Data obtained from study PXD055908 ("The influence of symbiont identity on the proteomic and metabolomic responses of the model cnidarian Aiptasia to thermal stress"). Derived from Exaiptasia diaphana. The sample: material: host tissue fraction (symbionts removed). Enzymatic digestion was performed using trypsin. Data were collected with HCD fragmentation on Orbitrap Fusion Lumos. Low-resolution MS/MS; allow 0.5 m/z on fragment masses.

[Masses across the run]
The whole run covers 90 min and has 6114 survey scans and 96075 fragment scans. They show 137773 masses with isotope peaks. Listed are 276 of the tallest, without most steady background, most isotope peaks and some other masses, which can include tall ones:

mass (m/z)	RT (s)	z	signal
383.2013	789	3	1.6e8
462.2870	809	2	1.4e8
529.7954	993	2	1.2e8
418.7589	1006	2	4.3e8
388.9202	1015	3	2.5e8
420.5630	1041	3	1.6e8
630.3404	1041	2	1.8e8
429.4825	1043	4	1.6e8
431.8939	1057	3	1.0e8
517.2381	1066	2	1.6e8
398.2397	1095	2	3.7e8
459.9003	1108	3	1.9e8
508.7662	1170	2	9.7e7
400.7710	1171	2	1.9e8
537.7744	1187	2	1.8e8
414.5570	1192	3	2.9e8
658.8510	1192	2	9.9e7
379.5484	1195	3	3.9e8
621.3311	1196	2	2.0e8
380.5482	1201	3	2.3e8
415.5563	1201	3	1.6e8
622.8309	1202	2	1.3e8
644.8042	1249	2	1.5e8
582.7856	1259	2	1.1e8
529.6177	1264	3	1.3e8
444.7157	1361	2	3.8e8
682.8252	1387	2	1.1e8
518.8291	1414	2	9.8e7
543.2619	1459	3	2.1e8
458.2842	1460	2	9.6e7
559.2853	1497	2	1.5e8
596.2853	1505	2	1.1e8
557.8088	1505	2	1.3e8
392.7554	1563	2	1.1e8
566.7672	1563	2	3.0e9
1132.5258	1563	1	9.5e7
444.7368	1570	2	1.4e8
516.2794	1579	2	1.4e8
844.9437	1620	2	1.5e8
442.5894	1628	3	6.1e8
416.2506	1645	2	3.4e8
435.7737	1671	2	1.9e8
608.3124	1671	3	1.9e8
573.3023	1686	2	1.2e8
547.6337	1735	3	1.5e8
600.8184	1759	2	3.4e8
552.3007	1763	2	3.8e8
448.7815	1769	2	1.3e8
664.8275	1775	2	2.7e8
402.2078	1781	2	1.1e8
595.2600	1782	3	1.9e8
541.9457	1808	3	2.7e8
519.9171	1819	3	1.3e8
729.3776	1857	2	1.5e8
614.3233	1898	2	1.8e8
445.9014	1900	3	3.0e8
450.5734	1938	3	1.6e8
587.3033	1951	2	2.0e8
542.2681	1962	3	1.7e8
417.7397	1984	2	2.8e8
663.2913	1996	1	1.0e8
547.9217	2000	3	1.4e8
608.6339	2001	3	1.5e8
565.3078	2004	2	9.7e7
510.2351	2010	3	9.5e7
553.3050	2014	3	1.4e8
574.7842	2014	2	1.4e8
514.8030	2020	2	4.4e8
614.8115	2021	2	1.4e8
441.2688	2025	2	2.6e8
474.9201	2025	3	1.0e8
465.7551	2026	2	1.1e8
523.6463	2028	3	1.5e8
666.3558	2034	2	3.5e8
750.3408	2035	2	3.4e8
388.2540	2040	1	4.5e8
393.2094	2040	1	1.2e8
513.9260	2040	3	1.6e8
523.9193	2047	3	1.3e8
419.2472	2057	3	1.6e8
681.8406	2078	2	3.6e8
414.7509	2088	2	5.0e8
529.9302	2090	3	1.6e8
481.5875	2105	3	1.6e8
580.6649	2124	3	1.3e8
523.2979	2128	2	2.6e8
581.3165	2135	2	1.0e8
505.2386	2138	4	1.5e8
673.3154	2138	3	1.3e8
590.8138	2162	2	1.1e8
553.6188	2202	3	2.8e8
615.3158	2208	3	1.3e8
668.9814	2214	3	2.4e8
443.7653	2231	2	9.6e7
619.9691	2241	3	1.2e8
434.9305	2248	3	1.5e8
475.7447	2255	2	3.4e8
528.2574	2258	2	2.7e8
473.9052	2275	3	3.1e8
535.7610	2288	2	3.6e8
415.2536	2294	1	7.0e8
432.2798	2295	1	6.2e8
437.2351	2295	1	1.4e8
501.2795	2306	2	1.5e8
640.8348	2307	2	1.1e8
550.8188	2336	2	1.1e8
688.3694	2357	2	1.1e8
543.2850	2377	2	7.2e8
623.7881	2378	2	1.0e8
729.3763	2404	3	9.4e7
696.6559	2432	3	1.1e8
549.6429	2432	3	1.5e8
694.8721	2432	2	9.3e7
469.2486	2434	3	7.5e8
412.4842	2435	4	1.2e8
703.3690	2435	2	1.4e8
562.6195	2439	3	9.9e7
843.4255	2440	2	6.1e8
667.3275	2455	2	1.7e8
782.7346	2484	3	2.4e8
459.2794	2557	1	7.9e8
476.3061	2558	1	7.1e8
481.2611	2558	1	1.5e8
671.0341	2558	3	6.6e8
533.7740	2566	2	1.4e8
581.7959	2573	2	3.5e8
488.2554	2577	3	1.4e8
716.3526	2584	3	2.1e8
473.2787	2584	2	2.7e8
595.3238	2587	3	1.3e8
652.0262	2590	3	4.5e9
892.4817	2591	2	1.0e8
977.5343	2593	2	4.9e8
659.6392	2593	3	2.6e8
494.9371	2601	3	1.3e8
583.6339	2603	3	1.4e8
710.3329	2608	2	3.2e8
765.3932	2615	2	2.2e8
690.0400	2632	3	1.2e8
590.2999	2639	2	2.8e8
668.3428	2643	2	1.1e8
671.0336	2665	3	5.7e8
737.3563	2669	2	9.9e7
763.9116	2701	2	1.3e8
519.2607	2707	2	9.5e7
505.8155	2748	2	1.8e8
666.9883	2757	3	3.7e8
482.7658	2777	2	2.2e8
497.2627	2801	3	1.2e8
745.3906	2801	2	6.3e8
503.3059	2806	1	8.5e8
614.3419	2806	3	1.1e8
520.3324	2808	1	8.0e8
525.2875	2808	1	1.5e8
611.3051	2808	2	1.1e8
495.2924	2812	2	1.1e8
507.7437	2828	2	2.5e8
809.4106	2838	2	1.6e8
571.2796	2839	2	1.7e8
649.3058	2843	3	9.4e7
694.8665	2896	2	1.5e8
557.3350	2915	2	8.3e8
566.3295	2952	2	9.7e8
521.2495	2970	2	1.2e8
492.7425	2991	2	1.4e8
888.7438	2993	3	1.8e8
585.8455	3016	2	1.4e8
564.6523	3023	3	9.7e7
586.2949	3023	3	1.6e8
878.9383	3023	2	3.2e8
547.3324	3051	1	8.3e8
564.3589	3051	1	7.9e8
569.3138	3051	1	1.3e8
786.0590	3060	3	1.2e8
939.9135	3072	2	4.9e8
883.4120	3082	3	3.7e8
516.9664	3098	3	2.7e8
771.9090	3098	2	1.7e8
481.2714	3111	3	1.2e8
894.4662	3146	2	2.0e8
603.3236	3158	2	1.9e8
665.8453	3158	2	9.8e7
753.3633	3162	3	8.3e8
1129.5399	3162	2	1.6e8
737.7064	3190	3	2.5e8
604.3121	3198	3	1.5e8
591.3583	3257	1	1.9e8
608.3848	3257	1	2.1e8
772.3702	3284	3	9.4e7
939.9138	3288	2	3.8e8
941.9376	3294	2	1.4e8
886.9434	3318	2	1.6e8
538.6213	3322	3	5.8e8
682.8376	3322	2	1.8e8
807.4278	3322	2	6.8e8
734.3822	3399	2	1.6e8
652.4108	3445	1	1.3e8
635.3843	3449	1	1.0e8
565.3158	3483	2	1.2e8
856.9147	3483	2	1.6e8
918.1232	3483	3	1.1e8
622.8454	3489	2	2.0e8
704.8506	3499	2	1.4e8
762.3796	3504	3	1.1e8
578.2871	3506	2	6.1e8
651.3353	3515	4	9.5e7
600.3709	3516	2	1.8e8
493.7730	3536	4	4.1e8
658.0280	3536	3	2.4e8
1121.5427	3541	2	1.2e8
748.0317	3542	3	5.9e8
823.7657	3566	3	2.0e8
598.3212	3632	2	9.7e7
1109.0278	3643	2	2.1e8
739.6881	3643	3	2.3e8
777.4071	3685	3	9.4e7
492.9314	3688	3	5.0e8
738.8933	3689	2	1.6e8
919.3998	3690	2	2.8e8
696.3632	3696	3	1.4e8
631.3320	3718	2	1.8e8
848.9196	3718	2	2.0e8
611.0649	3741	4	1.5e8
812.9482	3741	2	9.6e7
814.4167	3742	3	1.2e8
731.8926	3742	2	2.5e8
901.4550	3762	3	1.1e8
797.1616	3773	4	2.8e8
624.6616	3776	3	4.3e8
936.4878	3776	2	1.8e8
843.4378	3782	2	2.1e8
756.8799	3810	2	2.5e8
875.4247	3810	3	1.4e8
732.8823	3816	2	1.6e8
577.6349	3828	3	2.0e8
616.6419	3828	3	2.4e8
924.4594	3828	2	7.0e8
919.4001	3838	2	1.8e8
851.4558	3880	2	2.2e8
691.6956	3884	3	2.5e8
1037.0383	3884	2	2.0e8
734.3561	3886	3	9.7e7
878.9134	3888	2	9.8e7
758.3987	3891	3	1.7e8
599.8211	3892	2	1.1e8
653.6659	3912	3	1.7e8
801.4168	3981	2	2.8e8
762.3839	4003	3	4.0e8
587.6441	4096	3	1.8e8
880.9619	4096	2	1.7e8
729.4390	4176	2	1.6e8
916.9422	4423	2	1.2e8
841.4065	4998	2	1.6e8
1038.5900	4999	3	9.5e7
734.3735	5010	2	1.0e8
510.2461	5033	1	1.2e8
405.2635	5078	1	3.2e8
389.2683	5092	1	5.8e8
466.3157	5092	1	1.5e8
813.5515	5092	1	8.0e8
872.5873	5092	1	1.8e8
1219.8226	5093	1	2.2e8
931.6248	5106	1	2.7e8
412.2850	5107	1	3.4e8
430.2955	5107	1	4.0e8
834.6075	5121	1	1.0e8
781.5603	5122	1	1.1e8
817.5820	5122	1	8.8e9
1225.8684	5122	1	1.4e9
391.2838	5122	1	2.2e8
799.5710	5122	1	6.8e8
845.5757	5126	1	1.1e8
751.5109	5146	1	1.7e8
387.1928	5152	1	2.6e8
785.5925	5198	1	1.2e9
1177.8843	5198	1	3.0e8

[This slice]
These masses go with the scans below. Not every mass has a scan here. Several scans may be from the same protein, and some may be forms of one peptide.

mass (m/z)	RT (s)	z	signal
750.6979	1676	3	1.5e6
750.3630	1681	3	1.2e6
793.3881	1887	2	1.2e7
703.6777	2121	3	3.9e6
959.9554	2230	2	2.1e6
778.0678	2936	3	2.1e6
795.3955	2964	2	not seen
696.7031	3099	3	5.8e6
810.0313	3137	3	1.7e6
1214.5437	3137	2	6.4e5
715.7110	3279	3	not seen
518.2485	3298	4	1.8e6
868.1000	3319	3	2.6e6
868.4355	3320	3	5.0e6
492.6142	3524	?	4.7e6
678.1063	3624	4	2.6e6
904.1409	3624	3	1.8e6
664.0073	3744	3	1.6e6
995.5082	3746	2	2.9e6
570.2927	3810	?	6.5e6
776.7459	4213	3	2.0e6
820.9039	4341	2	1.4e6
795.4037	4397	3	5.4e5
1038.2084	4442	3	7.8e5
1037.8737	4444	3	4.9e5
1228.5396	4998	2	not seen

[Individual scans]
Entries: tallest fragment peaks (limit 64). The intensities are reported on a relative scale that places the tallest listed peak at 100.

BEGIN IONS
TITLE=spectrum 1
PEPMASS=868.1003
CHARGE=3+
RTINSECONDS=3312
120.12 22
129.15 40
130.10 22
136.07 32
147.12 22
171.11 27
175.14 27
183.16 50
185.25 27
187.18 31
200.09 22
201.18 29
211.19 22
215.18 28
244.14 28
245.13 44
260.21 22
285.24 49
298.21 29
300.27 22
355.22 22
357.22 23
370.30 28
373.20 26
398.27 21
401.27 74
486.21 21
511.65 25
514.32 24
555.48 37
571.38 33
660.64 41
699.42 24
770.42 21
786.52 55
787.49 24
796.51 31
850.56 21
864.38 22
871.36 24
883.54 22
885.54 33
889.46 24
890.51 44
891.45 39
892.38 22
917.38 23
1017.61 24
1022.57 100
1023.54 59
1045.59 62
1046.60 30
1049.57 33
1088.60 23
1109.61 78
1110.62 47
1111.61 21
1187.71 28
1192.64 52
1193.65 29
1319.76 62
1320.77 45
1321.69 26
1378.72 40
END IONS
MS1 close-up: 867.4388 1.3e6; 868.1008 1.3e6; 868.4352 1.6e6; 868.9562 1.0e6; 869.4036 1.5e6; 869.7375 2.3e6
Peaks accounted for: {"y1 +K": 147.12, "y6": 796.51, "y8 +PE": 1022.57, "y9 +S": 1109.61, "y9(2+)": 555.48, "y11 +PI": 1319.76, "y11(2+)": 660.64, "y16(2+)": 917.38, "b2 +LG": 171.11, "b3 +N": 285.24, "b4 +I": 398.27, "b7 +EDQ": 770.42, "b8 +L": 883.54, "b19(2+)": 1049.57, "y1-H2O": 129.15, "a4": 370.30, "imm Y": 136.07, "y8 M+1": 1023.54, "y9 M+1": 1110.62, "y11 M+1": 1320.77}
Peptide call: LGNIEDQLVDDAPISPEYQETKK
ID confidence: very likely, 90%

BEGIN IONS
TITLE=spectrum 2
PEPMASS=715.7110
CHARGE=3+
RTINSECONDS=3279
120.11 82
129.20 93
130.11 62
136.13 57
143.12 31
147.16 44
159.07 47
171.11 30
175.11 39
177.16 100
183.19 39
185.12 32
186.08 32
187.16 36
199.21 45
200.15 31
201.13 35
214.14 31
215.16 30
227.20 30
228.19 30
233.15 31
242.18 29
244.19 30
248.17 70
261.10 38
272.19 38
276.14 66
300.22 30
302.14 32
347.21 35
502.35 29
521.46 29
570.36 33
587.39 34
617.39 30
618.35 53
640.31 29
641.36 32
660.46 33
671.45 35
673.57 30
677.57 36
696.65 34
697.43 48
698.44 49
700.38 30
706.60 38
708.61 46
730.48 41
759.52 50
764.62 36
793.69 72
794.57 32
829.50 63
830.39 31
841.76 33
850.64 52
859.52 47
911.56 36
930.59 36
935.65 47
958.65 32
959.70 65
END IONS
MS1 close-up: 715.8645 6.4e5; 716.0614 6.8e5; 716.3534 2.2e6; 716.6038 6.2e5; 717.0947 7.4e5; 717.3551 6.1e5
Peaks accounted for: {"y1 +K": 147.16, "y4 +NQL": 502.35, "y5 +D": 617.39, "y6 +L": 730.48, "y7 +V": 829.50, "y8 +T": 930.59, "y10(2+) +DK": 587.39, "y14(2+)": 793.69, "y15(2+) +N": 850.64, "y17(2+) +AV": 935.65, "b2 +(cam)-FA": 276.14, "b3 +A": 347.21, "b13(2+)": 708.61, "y2-H2O": 242.18, "b6-NH3": 640.31, "a1": 177.16, "a2": 248.17, "imm F": 120.11, "y7 M+1": 830.39}
Peptide call: (cam)-FAAVNPDTVDKTVLDNQLK
ID confidence: likely, 70%
Other contenders: other (long shot, 30%)

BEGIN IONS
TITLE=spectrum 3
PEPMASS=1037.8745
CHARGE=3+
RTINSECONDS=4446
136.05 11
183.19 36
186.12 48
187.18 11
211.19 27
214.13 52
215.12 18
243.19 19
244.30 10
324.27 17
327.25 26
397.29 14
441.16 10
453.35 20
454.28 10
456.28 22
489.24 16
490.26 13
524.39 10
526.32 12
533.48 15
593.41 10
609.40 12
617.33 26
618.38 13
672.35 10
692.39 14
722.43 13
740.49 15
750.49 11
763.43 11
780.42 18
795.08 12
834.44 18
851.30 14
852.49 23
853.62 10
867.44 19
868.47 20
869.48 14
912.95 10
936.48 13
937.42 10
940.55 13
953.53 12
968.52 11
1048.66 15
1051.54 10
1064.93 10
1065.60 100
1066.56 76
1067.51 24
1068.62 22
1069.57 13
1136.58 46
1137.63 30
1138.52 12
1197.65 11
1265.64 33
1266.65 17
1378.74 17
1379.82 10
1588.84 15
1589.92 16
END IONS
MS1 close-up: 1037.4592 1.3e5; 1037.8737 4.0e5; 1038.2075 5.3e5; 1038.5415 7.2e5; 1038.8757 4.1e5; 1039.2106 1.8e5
Peaks accounted for: {"y4": 489.24, "y6 +GA": 617.33, "y7 +Y": 780.42, "y8 +S": 867.44, "y9 +T": 968.52, "y10 +P": 1065.60, "y10(2+)": 533.48, "y11 +A": 1136.58, "y12 +E": 1265.64, "y13 +L": 1378.74, "y15 +PI": 1588.84, "y15(2+)": 795.08, "b2 +NV": 214.13, "b3 +I": 327.25, "b4 +E": 456.28, "b8": 852.49, "b9 +T": 953.53, "y7-NH3": 763.43, "b8-H2O": 834.44, "b9-NH3": 936.48, "b10-H2O": 1048.66, "a2": 186.12, "imm Y": 136.05, "y6 M+1": 618.38, "b8 M+1": 853.62, "b9-NH3 M+1": 937.42, "y11 M+1": 1137.63, "y12 M+1": 1266.65, "y13 M+1": 1379.82, "y15 M+1": 1589.92}
Peptide call: NVIEPVTVTLEEAQPILEAPTSYGADVQK
ID confidence: near certain, 99%

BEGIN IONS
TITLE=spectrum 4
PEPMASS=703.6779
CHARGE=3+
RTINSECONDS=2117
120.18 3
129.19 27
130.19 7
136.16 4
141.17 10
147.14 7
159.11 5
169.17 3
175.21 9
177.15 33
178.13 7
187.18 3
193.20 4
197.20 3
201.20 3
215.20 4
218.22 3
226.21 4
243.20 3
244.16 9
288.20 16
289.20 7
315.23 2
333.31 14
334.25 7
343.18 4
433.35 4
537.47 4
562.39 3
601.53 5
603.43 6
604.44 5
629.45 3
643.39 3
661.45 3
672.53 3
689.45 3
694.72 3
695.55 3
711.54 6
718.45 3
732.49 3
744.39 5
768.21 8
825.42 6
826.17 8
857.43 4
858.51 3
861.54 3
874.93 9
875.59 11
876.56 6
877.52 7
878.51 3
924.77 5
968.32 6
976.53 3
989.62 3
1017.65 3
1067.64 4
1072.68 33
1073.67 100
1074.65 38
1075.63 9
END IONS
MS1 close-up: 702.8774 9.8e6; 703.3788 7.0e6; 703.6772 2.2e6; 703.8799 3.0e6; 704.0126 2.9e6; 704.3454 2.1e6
Peaks accounted for: {"y2 +AK": 218.22, "y4 +SQ": 433.35, "y5 +E": 562.39, "y6 +V": 661.45, "y7 +A": 732.49, "y8 +E": 861.54, "y9 +K": 989.62, "y11(2+) +TD": 603.43, "y13(2+) +SE": 711.54, "y15(2+) +DL": 825.42, "y16(2+) +V": 874.93, "b2 +SS": 175.21, "b6(2+)": 288.20, "b13(2+)": 689.45, "y1-H2O": 129.19, "y6-H2O": 643.39, "b3-H2O": 244.16, "b4-H2O": 343.18, "a4": 333.31}
Peptide call: SSSVVDLSETDKEAVESQAK
ID confidence: near certain, 99%

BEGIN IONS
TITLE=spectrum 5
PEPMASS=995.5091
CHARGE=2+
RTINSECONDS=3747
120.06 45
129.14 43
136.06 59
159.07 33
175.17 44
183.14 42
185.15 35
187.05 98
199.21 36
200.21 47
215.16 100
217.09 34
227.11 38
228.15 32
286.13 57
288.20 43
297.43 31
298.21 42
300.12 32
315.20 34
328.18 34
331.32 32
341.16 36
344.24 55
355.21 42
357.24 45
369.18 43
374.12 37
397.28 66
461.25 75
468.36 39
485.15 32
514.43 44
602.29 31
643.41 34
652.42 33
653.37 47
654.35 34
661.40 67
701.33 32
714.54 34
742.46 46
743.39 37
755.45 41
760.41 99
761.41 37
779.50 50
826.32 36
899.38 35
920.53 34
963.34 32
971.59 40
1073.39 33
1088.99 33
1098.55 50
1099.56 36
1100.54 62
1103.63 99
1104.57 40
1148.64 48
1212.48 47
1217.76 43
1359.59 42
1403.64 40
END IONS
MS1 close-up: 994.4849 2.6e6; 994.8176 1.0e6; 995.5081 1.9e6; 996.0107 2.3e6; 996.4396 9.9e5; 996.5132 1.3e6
Peaks accounted for: {"y4": 461.25, "y6 +AE": 661.40, "y7 +V": 760.41, "y10 +PFV": 1103.63, "y11 +N": 1217.76, "y13 +GE": 1403.64, "b2 +DV": 215.16, "b3 +I": 328.18, "y1-H2O": 129.14, "b4-H2O": 397.28, "a2": 187.05, "a3": 300.12, "imm F": 120.06, "y7 M+1": 761.41, "y10 M+1": 1104.57}
Peptide call: DVISATGENPFVVAEVQSK
ID confidence: very likely, 90%

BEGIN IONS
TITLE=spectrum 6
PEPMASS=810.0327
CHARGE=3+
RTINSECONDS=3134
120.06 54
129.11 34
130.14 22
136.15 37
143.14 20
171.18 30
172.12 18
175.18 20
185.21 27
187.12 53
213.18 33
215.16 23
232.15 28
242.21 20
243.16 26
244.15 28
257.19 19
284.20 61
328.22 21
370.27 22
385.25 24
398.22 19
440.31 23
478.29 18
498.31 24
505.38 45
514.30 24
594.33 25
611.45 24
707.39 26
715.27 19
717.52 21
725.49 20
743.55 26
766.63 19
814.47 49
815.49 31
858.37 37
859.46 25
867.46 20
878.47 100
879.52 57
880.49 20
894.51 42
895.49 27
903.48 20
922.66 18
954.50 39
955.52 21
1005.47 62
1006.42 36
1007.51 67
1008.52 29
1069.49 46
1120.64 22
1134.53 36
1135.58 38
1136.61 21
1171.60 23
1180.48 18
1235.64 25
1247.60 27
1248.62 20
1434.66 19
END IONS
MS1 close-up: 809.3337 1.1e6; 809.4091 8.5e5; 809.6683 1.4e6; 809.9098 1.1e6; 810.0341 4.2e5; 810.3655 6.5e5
Peaks accounted for: {"y1 +R": 175.18, "y2 +G": 232.15, "y4 +FV": 478.29, "y6 +ND": 707.39, "y7 +C(cam)": 867.46, "y8 +S": 954.50, "y9 +D": 1069.49, "b2 +LQ": 242.21, "b5 +NAA": 498.31, "b6 +I": 611.45, "y2-NH3": 215.16, "y10-NH3": 1180.48, "b6-NH3": 594.33, "a3": 328.22, "imm F": 120.06}
Peptide call: LQNAAIESQEFQDSC(cam)NDFVGR
ID confidence: near certain, 99%

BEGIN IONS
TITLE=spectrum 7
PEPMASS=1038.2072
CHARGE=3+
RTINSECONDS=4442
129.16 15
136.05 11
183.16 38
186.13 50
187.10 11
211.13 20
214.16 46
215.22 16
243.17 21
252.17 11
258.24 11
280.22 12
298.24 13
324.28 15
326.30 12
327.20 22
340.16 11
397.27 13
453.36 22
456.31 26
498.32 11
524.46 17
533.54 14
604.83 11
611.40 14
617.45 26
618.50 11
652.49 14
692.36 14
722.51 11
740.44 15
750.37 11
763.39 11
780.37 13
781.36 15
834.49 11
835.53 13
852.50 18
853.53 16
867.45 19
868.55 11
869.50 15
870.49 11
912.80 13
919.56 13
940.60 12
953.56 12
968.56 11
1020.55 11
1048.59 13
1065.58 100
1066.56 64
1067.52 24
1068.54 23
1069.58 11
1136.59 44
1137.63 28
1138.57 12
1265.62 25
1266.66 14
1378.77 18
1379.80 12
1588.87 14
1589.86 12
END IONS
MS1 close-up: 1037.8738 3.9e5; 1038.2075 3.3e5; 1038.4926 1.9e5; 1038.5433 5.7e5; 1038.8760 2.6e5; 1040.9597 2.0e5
Peaks accounted for: {"y6": 617.45, "y7 +Y": 780.37, "y8 +S": 867.45, "y9 +T": 968.56, "y10 +P": 1065.58, "y10(2+)": 533.54, "y11 +A": 1136.59, "y12 +E": 1265.62, "y15 +PIL": 1588.87, "b2 +NV": 214.16, "b3 +I": 327.20, "b4 +E": 456.31, "b6 +PV": 652.49, "b8 +TV": 852.50, "b9 +T": 953.56, "y1-H2O": 129.16, "y7-NH3": 763.39, "b8-H2O": 834.49, "b8-NH3": 835.53, "a2": 186.13, "b10-H2O or y10-NH3": 1048.59, "y13 or b13-NH3": 1378.77, "imm Y": 136.05, "y6 M+1": 618.50, "y8 M+1": 868.55, "y11 M+1": 1137.63, "y12 M+1": 1266.66, "y15 M+1": 1589.86}
Peptide call: NVIEPVTVTLEEAQPILEAPTSYGADVQK picked at isotope +1
ID confidence: near certain, 99%

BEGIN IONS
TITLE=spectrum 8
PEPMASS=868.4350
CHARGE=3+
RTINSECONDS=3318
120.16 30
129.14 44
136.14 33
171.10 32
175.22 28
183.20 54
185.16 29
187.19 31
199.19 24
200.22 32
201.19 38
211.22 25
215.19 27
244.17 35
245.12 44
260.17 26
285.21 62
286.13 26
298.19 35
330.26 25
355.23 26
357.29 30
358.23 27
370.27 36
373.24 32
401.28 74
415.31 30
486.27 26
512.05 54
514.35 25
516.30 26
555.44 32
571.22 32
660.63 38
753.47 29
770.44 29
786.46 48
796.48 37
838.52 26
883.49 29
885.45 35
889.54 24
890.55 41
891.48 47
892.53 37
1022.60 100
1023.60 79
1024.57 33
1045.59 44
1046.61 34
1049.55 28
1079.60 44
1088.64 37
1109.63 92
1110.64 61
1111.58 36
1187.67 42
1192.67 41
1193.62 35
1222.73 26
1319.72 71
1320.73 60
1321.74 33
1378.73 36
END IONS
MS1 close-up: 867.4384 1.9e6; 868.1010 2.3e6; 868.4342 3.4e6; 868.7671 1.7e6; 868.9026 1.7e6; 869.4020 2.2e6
Peaks accounted for: {"y6": 796.48, "y8 +PE": 1022.60, "y8(2+)": 512.05, "y9 +S": 1109.63, "y9(2+)": 555.44, "y10 +I": 1222.73, "y11 +P": 1319.72, "y11(2+)": 660.63, "y13(2+) +DA": 753.47, "b2 +LG": 171.10, "b3 +N": 285.21, "b7": 770.44, "b8 +L": 883.49, "b19(2+)": 1049.55, "y1-H2O": 129.14, "b10-H2O": 1079.60, "imm Y": 136.14, "y8 M+1": 1023.60, "y9 M+1": 1110.64, "y11 M+1": 1320.73}
Peptide call: LGNIEDQLVDDAPISPEYQETKK picked at isotope +1
ID confidence: very likely, 90%

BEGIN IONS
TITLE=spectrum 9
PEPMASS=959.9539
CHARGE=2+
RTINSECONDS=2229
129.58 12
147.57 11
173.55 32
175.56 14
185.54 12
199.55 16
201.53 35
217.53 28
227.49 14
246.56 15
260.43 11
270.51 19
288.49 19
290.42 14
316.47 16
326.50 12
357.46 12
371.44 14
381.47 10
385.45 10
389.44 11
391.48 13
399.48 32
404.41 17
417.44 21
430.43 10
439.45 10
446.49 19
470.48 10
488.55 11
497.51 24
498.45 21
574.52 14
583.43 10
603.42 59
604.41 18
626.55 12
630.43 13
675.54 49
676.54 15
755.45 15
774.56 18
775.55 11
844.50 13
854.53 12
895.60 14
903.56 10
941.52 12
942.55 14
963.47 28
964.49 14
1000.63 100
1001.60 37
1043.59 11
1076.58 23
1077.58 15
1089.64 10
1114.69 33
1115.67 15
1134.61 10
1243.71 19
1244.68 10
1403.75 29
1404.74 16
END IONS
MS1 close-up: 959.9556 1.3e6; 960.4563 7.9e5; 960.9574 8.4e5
Peaks accounted for: {"y4": 446.49, "y5 +Q": 574.52, "y6 +T": 675.54, "y7 +V": 774.56, "y8 +E": 903.56, "y9 +P": 1000.63, "y10 +N": 1114.69, "y11 +E": 1243.71, "y12 +C(cam)": 1403.75, "b4": 417.44, "a3": 260.43, "y7 M+1": 775.55, "y9 M+1": 1001.60, "y10 M+1": 1115.67, "y12 M+1": 1404.74}
Peptide call: SLSEVC(cam)ENPEVTQAEVK
ID confidence: near certain, 99%

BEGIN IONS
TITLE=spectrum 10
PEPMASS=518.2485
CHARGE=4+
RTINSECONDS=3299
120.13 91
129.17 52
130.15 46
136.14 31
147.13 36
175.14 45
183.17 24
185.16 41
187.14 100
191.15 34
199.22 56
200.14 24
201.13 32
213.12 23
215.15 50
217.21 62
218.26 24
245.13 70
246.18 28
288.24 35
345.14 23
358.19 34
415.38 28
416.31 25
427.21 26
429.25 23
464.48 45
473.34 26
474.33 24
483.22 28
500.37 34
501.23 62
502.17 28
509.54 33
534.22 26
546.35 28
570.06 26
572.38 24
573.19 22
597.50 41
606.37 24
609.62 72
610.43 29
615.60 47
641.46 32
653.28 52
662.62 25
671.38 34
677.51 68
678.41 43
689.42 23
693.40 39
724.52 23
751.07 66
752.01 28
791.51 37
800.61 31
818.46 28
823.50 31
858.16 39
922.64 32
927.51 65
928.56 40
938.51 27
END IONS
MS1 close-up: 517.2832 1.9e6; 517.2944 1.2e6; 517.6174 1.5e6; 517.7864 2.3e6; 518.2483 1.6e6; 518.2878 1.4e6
Peaks accounted for: {"y1 +R": 175.14, "y2 +L": 288.24, "y4 +EE": 546.35, "y5 +F": 693.40, "y7 +PH": 927.51, "y9(2+) +HE": 597.50, "y10(2+) +C(cam)": 677.51, "y11(2+) +F": 751.07, "y11(3+)": 501.23, "y12(2+) +V": 800.61, "y12(3+)": 534.22, "y13(2+) +D": 858.16, "y14(2+) +E": 922.64, "y14(3+)": 615.60, "y15(3+) +L": 653.28, "b13-H2O(2+)": 818.46, "a2": 199.22, "b9(2+) or y13(3+)": 572.38, "b11(2+) or a6": 689.42, "imm F": 120.13, "y7 M+1": 928.56}
Peptide call: ILEDVFC(cam)HEPHFEELR
ID confidence: near certain, 99%

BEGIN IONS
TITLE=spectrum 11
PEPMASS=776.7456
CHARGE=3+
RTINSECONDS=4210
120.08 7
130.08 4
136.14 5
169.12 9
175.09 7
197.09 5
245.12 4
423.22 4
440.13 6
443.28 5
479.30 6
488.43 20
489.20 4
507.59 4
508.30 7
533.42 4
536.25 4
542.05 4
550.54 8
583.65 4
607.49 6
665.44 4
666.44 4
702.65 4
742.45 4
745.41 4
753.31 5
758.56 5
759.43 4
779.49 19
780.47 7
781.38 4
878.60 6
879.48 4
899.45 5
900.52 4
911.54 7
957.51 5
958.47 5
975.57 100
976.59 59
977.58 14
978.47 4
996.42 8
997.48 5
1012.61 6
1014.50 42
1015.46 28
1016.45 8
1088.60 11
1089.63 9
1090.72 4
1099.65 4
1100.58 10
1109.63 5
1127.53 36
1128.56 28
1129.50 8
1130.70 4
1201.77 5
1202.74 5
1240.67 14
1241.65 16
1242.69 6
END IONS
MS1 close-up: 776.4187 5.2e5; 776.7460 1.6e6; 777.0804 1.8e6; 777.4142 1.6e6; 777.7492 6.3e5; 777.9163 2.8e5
Peaks accounted for: {"y1 +R": 175.09, "y3 +FT": 423.22, "y5 +EL": 665.44, "y6 +N": 779.49, "y7 +V": 878.60, "y8 +P": 975.57, "y8(2+)": 488.43, "y9 +I": 1088.60, "y10 +I": 1201.77, "y18(2+)": 1100.58, "b4": 479.30, "b5 +Q": 607.49, "b7 +YE": 899.45, "b8 +D": 1014.50, "b9 +I": 1127.53, "b10 +I": 1240.67, "y8-H2O": 957.51, "b8-H2O": 996.42, "a6": 742.45, "imm F": 120.08, "imm Y": 136.14, "y6 M+1": 780.47, "y7 M+1": 879.48, "y8 M+1": 976.59, "b8 M+1": 1015.46, "y9 M+1": 1089.63, "b9 M+1": 1128.56}
Peptide call: ELVHQYEDIIIPVNELFTR
ID confidence: near certain, 99%

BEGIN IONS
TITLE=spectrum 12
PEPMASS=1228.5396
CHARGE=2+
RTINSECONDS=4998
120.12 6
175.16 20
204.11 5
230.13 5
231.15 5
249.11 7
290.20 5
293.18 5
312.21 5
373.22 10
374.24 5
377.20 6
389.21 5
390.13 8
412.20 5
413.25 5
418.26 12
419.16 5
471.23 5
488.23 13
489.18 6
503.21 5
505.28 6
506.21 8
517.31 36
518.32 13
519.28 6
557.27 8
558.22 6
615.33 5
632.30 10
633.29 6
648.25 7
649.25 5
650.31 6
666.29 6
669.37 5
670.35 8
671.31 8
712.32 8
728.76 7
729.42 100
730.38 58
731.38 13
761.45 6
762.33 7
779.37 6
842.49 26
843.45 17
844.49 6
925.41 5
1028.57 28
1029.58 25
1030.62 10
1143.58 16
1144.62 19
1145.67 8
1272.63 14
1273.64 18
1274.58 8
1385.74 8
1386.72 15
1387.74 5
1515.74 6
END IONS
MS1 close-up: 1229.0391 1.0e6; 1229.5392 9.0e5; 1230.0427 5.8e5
Peaks accounted for: {"y1 +R": 175.16, "y2 +D": 290.20, "y3 +Q": 418.26, "y4 +V": 517.31, "y5 +D": 632.30, "y6 +P": 729.42, "y7 +L": 842.49, "y8 +W": 1028.57, "y9 +D": 1143.58, "y10 +E": 1272.63, "y11 +L": 1385.74, "b4": 506.21, "b5 +C(cam)": 666.29, "b6 +L": 779.37, "y5-NH3": 615.33, "y6-NH3": 712.32, "b3-H2O": 373.22, "b4-H2O": 488.23, "b5-H2O": 648.25, "b6-H2O": 761.45, "b6-NH3": 762.33, "b7-NH3": 925.41, "a2": 249.11, "imm F": 120.12, "y4 M+1": 518.32, "y6 M+1": 730.38, "y7 M+1": 843.45}
Peptide call: EFNDC(cam)LYELEDWLPDVQDR
ID confidence: near certain, 99%

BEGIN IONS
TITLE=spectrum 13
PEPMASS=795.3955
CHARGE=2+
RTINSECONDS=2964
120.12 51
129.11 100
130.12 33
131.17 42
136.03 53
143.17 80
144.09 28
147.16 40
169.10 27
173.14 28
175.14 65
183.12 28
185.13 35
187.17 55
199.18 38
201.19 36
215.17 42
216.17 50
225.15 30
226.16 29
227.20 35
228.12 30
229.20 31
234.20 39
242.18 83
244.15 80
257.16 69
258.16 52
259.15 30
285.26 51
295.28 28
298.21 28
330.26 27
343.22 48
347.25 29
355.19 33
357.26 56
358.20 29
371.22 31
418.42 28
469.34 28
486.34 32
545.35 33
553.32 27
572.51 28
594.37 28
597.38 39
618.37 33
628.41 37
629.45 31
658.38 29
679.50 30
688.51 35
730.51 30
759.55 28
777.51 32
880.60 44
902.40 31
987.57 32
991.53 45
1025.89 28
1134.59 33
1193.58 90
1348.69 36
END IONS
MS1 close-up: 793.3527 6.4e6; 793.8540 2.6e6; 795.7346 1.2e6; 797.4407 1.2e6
Peaks accounted for: {"y1 +K": 147.16, "y2 +S": 234.20, "y3 +I": 347.25, "y4 +A": 418.42, "y6 +EA": 618.37, "y9 +NC(cam)V": 991.53, "y12 +EDI": 1348.69, "b2 +LQ": 242.18, "b3 +E": 371.22, "b4 +D": 486.34, "y1-H2O": 129.11, "y3-NH3": 330.26, "b2-NH3": 225.15, "b4-NH3": 469.34, "a3": 343.22}
Peptide call: LQEDINC(cam)VEAAISK
ID confidence: near certain, 99%

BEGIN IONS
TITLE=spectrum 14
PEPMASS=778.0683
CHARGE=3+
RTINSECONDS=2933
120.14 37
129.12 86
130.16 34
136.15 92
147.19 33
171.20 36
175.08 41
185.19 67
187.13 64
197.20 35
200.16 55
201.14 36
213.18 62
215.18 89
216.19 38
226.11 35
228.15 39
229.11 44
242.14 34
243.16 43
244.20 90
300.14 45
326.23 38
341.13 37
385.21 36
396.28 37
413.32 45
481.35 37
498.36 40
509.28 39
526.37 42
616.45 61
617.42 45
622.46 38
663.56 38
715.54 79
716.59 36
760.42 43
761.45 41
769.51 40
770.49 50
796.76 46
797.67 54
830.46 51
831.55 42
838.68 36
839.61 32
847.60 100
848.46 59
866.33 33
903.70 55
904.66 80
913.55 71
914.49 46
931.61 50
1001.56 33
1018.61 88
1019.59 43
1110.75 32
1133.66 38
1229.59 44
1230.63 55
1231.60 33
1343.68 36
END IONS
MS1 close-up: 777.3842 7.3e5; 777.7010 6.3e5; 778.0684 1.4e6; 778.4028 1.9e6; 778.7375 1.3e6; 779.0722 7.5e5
Peaks accounted for: {"y1 +K": 147.19, "y5": 616.45, "y6 +V": 715.54, "y7 +D": 830.46, "y8 +T": 931.61, "y9 +S": 1018.61, "y10 +D": 1133.66, "y15(2+)": 847.60, "b2 +IG": 171.20, "b4 +QN": 413.32, "b5 +L": 526.37, "y1-H2O": 129.12, "y6 M+1": 716.59, "y9 M+1": 1019.59}
Peptide call: IGQNLITC(cam)ANNDSTDVSLLRK
ID confidence: near certain, 99%

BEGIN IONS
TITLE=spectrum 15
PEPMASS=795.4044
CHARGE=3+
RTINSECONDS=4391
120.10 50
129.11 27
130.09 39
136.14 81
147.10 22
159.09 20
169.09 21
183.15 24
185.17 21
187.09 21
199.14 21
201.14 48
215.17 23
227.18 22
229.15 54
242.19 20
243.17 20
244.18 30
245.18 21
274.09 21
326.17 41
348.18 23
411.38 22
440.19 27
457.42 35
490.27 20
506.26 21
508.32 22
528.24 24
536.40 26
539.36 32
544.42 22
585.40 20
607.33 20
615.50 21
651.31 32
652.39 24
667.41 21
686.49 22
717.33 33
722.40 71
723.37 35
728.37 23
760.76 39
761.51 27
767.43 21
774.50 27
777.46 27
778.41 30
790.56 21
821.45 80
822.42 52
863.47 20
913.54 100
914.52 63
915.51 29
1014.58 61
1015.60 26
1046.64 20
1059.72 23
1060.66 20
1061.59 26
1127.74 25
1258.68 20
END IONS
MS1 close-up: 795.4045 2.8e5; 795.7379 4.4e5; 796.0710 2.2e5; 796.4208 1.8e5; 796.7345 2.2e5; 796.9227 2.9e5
Peaks accounted for: {"y1 +K": 147.10, "y6": 717.33, "y8 +PV": 913.54, "y8(2+)": 457.42, "y9 +T": 1014.58, "y10 +L": 1127.74, "b2 +DV": 215.17, "b6": 651.31, "b6(2+)": 326.17, "b7 +A": 722.40, "b8 +V": 821.45, "b8(2+)": 411.38, "b10(2+) +YS": 536.40, "y1-H2O": 129.11, "y1-NH3": 130.09, "y2-H2O": 244.18, "a2": 187.09, "imm Y": 136.14, "b7 M+1": 723.37, "b8 M+1": 822.42, "y8 M+1": 914.52, "y9 M+1": 1015.60}
Peptide call: DVHDALAVYSDALTPVQDVLDK
ID confidence: near certain, 99%

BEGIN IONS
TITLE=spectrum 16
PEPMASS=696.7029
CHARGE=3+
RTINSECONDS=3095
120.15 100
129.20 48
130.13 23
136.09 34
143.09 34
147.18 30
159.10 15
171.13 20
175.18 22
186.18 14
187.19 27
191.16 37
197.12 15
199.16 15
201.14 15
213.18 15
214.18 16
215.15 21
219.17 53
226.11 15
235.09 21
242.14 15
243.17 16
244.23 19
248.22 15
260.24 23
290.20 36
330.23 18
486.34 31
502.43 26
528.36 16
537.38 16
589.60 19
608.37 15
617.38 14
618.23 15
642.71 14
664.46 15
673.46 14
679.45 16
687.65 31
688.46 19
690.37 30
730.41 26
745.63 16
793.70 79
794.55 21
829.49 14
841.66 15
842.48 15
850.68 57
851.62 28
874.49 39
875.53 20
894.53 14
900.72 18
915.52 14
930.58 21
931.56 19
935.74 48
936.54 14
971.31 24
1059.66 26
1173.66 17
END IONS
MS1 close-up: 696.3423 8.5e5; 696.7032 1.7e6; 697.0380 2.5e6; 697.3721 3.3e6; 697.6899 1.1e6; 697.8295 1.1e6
Peaks accounted for: {"y1 +K": 147.18, "y2 +L": 260.24, "y4 +NQ": 502.43, "y5 +D": 617.38, "y6 +L": 730.41, "y7 +V": 829.49, "y8 +T": 930.58, "y10 +DK": 1173.66, "y12(2+) +TV": 687.65, "y14(2+) +PD": 793.70, "y15(2+) +N": 850.68, "y17(2+) +AV": 935.74, "y18(2+) +A": 971.31, "b2 +FA": 219.17, "b3 +A": 290.20, "b9": 915.52, "y1-H2O": 129.20, "y2-NH3": 243.17, "b2-H2O": 201.14, "a2": 191.16, "imm F": 120.15}
Peptide call: FAAVNPDTVDKTVLDNQLK
ID confidence: near certain, 99%

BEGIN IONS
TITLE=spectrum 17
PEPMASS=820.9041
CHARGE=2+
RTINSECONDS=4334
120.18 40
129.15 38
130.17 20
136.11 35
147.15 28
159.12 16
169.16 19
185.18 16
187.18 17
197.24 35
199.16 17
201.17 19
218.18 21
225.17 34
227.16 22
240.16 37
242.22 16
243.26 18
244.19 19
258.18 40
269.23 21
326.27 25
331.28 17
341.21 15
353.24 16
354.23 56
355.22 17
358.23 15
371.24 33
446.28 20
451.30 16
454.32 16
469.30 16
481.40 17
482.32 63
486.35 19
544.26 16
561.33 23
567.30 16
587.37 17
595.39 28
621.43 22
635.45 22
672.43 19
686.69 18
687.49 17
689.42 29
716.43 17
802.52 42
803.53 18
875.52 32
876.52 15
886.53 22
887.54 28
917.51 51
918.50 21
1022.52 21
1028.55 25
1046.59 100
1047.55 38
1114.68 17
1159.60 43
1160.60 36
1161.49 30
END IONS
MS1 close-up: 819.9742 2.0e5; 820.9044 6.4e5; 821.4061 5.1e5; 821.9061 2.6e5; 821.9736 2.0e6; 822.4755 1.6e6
Peaks accounted for: {"y1 +K": 147.15, "y2 +A": 218.18, "y3 +I": 331.28, "y4 +D": 446.28, "y5 +D": 561.33, "y6 +Q": 689.42, "y7 +L": 802.52, "y8 +D": 917.51, "y9 +E": 1046.59, "y10 +I": 1159.60, "b2 +(pyro)-QL": 225.17, "b3 +E": 354.23, "b4 +Q": 482.32, "b5 +I": 595.39, "y1-H2O": 129.15, "y2-NH3": 201.17, "y6-NH3": 672.43, "y9-H2O": 1028.55, "a2": 197.24, "a3": 326.27, "a4": 454.32, "a5": 567.30, "b3 M+1": 355.22, "y7 M+1": 803.53, "y8 M+1": 918.50, "y9 M+1": 1047.55, "y10 M+1": 1160.60}
Peptide call: (pyro)-QLEQIEDLQDDIAK
ID confidence: near certain, 99%

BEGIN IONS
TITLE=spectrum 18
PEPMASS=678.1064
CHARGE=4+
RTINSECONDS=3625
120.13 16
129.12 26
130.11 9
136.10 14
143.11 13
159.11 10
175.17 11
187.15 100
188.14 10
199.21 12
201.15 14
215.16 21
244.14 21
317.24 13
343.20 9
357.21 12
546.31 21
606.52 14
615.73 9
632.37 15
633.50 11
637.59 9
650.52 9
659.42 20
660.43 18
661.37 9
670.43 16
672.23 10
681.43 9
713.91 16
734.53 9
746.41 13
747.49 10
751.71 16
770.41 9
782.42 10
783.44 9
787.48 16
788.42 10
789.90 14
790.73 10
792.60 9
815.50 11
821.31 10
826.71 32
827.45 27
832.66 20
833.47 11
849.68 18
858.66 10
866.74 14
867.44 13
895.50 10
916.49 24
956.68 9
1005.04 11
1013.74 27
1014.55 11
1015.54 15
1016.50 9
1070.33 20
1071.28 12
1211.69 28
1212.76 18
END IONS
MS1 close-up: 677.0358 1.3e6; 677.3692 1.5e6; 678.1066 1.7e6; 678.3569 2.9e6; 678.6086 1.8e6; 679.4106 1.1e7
Peaks accounted for: {"y1 +R": 175.17, "y3 +AA": 317.24, "y3(2+)": 159.11, "y5 +ND": 546.31, "y6 +L": 659.42, "y7 +Q": 787.48, "y8 +E": 916.49, "y9 +V": 1015.54, "y11 +PV": 1211.69, "y11(2+)": 606.52, "y12(2+) +K": 670.43, "y13(2+) +K": 734.53, "y15(2+) +DD": 849.68, "y18(2+) +DNV": 1013.74, "y19(2+) +L": 1070.33, "b2 +TL": 215.16, "b3 +Q": 343.20, "y7-NH3": 770.41, "y22-H2O(3+)": 826.71, "b7-NH3": 782.42, "b8-H2O": 895.50, "a2": 187.15, "y7 M+1": 788.42, "y9 M+1": 1016.50, "y11 M+1": 1212.76}
Peptide call: TLQDLLDNVDDKKPVVEQLNDAAR
ID confidence: near certain, 99%

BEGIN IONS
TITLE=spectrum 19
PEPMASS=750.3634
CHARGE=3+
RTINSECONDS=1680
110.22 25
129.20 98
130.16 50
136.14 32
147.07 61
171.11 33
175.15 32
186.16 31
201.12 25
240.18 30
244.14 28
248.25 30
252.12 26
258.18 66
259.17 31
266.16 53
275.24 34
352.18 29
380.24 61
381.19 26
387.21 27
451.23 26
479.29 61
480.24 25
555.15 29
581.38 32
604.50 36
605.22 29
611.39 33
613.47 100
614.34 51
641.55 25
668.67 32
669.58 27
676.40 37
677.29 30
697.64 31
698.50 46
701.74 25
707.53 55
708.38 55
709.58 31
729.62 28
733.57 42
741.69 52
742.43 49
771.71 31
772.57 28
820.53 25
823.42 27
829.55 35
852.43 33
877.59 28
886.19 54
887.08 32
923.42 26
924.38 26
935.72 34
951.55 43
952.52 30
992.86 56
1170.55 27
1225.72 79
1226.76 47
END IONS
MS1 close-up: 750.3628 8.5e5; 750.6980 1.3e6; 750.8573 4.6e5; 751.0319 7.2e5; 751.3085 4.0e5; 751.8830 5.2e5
Peaks accounted for: {"y1 +K": 147.07, "y2 +Q": 275.24, "y11": 1225.72, "y11(2+)": 613.47, "y15(2+)": 829.55, "y16(2+) +L": 886.19, "y17(2+) +V": 935.72, "y18(2+) +N": 992.86, "b3 +AGH": 266.16, "b4 +N": 380.24, "b5 +V": 479.29, "b5(2+)": 240.18, "b7 +LD": 707.53, "b18(2+)": 923.42, "y3-NH3": 387.21, "y15-H2O(2+)": 820.53, "b3-H2O": 248.25, "a5": 451.23, "b2 or y1-H2O": 129.20, "y6(2+) or a4": 352.18, "b20(3+) or y19-H2O(3+)": 701.74, "imm H": 110.22, "b5 M+1": 480.24, "y11 M+1": 1226.76}
Peptide call: AGHNVLDTSEPGPDRDALEQK
ID confidence: near certain, 99%

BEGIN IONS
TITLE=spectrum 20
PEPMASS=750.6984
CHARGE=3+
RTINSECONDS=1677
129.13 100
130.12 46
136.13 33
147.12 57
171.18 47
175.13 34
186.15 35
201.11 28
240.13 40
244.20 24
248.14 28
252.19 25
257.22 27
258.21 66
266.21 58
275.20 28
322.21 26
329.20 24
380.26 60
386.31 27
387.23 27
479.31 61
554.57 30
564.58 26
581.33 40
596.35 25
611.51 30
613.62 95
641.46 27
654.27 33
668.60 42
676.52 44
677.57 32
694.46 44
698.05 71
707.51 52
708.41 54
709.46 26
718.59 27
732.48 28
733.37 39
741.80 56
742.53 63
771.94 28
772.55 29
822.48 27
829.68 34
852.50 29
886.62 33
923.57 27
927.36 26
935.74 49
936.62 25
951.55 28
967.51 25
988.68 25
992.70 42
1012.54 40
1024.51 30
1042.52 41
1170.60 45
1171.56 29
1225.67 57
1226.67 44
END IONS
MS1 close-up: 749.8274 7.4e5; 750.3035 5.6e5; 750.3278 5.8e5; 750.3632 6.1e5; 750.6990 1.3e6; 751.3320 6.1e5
Peaks accounted for: {"y1 +K": 147.12, "y2 +Q": 275.20, "y11": 1225.67, "y11(2+)": 613.62, "y14(2+) +TSE": 771.94, "y15(2+) +D": 829.68, "y17(2+) +VL": 935.74, "y18(2+) +N": 992.70, "b2 +AG": 129.13, "b3 +H": 266.21, "b4 +N": 380.26, "b5 +V": 479.31, "b5(2+)": 240.13, "b7 +LD": 707.51, "b10 +TSE": 1024.51, "b18(2+)": 923.57, "y2-H2O": 257.22, "y3-H2O": 386.31, "b3-H2O": 248.14, "b16-H2O(2+)": 822.48, "y11 M+1": 1226.67}
Peptide call: AGHNVLDTSEPGPDRDALEQK picked at isotope +1
ID confidence: near certain, 99%

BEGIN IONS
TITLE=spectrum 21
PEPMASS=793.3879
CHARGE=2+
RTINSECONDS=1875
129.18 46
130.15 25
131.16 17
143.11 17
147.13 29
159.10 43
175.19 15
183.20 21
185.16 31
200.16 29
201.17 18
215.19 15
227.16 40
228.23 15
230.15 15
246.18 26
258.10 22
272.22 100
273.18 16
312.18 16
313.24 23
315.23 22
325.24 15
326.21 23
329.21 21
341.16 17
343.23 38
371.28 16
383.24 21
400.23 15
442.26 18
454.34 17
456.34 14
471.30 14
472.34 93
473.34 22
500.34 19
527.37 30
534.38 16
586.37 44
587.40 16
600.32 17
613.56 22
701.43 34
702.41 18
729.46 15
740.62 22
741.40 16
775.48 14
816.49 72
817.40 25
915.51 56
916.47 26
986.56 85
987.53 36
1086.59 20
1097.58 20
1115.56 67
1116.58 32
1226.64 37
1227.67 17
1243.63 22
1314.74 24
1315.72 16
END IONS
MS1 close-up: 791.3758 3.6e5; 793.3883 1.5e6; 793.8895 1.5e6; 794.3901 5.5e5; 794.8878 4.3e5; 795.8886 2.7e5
Peaks accounted for: {"y1 +K": 147.13, "y5": 527.37, "y10": 1086.59, "y11(2+) +L": 600.32, "b2 +TG": 159.10, "b5 +NNL": 500.34, "b6 +L": 613.56, "y1-H2O": 129.18, "y2-H2O": 258.10, "a5": 472.34}
Peptide call: TGNNLLESTEPGPEK
ID confidence: likely, 80%
Other contenders: other (long shot, 20%)

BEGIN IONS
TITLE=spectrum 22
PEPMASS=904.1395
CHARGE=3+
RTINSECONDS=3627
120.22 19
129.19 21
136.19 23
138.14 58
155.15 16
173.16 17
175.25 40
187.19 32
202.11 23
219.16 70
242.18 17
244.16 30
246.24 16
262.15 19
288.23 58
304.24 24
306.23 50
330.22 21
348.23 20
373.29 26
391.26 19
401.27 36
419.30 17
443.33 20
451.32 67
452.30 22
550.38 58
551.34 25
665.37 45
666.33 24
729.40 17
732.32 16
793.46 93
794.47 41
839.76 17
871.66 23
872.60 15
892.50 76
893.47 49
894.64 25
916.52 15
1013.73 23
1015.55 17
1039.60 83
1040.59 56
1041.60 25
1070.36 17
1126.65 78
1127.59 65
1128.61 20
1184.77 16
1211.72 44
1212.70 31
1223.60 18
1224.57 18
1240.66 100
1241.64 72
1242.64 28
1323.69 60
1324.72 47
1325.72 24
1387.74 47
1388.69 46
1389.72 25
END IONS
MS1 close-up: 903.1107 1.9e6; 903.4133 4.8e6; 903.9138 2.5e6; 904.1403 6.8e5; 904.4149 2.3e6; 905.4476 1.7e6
Peaks accounted for: {"y1 +R": 175.25, "y2 +A": 246.24, "y6(2+)": 330.22, "y8 +EQ": 916.52, "y9 +V": 1015.55, "y11 +PV": 1211.72, "y18(2+)": 1013.73, "y19(2+) +L": 1070.36, "y20(2+) +L": 1126.65, "b22-H2O(2+)": 1223.60, "a2": 187.19, "y11 M+1": 1212.70}
Peptide call: TLQDLLDNVDDKKPVVEQLNDAAR picked at isotope +1
ID confidence: likely, 75%
Other contenders: other (long shot, 25%)

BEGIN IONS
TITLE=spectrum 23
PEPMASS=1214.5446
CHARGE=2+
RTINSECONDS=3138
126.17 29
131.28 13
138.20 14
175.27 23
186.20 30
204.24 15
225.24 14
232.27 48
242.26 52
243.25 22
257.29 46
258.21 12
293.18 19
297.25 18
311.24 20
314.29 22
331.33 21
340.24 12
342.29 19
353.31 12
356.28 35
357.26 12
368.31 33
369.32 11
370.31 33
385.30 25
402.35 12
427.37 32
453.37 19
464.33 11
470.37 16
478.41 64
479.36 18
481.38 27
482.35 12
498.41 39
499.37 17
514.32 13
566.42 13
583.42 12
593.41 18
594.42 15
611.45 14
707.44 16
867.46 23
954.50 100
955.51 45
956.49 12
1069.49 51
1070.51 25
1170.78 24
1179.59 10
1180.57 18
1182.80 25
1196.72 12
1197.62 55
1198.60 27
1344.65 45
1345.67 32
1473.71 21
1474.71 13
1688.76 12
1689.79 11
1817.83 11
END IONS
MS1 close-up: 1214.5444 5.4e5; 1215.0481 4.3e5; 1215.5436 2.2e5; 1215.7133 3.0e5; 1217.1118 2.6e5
The same neutral mass as scan 6, at another charge and at about the same time. Recurring here: that scan's b6, y1, y2, y4, y6, y7, y8 and y9.
Peaks accounted for: {"y1 +R": 175.27, "y2 +G": 232.27, "y3 +V": 331.33, "y4 +F": 478.41, "y6 +ND": 707.44, "y7 +C(cam)": 867.46, "y8 +S": 954.50, "y9 +D": 1069.49, "y10 +Q": 1197.62, "y11 +F": 1344.65, "y12 +E": 1473.71, "y14 +SQ": 1688.76, "y15 +E": 1817.83, "b2 +LQ": 242.26, "b3 +N": 356.28, "b4 +A": 427.37, "b5 +A": 498.41, "b6 +I": 611.45, "y3-NH3": 314.29, "y10-H2O": 1179.59, "y10-NH3": 1180.57, "b2-NH3": 225.24, "b5-NH3": 481.38, "a5": 470.37, "a6": 583.42, "y5 or b6-H2O": 593.41, "y4 M+1": 479.36, "b5-NH3 M+1": 482.35, "b5 M+1": 499.37, "y9 M+1": 1070.51, "y10 M+1": 1198.60, "y11 M+1": 1345.67, "y14 M+1": 1689.79}
Peptide call: LQNAAIESQEFQDSC(cam)NDFVGR
ID confidence: near certain, 99%

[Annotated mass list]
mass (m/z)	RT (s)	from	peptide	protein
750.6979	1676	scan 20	AGHNVLDTSEPGPDRDALEQK picked at isotope +1	Dystonin-like (A0A913WYD5)
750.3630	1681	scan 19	AGHNVLDTSEPGPDRDALEQK	Dystonin-like (A0A913WYD5)
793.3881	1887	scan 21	TGNNLLESTEPGPEK (uncertain)	Dystonin-like (A0A913WYD5), if the peptide is right
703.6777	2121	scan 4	SSSVVDLSETDKEAVESQAK	Dystonin-like (A0A913WYD5)
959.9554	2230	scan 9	SLSEVC(cam)ENPEVTQAEVK	Dystonin-like (A0A913WYD5)
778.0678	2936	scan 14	IGQNLITC(cam)ANNDSTDVSLLRK	Dystonin-like (A0A913WYD5)
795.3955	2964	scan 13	LQEDINC(cam)VEAAISK	Dystonin-like (A0A913WYD5)
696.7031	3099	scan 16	FAAVNPDTVDKTVLDNQLK	Dystonin-like (A0A913WYD5)
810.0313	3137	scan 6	LQNAAIESQEFQDSC(cam)NDFVGR	Dystonin-like (A0A913WYD5)
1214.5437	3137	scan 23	LQNAAIESQEFQDSC(cam)NDFVGR	Dystonin-like (A0A913WYD5)
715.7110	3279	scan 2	(cam)-FAAVNPDTVDKTVLDNQLK (uncertain)	Dystonin-like (A0A913WYD5), if the peptide is right
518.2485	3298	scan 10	ILEDVFC(cam)HEPHFEELR	Dystonin-like (A0A913WYD5)
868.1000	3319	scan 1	LGNIEDQLVDDAPISPEYQETKK	Dystonin-like (A0A913WYD5)
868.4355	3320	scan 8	LGNIEDQLVDDAPISPEYQETKK picked at isotope +1	Dystonin-like (A0A913WYD5)
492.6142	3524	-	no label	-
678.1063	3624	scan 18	TLQDLLDNVDDKKPVVEQLNDAAR	Dystonin-like (A0A913WYD5)
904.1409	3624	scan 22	TLQDLLDNVDDKKPVVEQLNDAAR picked at isotope +1 (uncertain)	Dystonin-like (A0A913WYD5), if the peptide is right
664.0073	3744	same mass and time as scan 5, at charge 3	DVISATGENPFVVAEVQSK	Dystonin-like (A0A913WYD5)
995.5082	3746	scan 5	DVISATGENPFVVAEVQSK	Dystonin-like (A0A913WYD5)
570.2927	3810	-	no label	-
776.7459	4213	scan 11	ELVHQYEDIIIPVNELFTR	Dystonin-like (A0A913WYD5)
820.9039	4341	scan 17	(pyro)-QLEQIEDLQDDIAK	Dystonin-like (A0A913WYD5)
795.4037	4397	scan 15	DVHDALAVYSDALTPVQDVLDK	Dystonin-like (A0A913WYD5)
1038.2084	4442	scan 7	NVIEPVTVTLEEAQPILEAPTSYGADVQK picked at isotope +1	Dystonin-like (A0A913WYD5)
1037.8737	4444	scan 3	NVIEPVTVTLEEAQPILEAPTSYGADVQK	Dystonin-like (A0A913WYD5)
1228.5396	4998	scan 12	EFNDC(cam)LYELEDWLPDVQDR	Dystonin-like (A0A913WYD5)

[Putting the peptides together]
- Scans 1, 3, 4, 5, 6, 7, 8, 9, 10, 11, 12, 13, 14, 15, 16, 17, 18, 19, 20 and 23: 16 peptides of Dystonin-like (A0A913WYD5). These scans cover residues 3808-3826, 3871-3891, 3958-3971, 3985-4003, 4186-4201, 4464-4507, 4692-4705, 5060-5100, 5132-5160, 5240-5258, 5410-5430, 5480-5498, 6401-6420 and 6442-6463 of its 9305 residues. Scans 2, 21 and 22 may belong here too.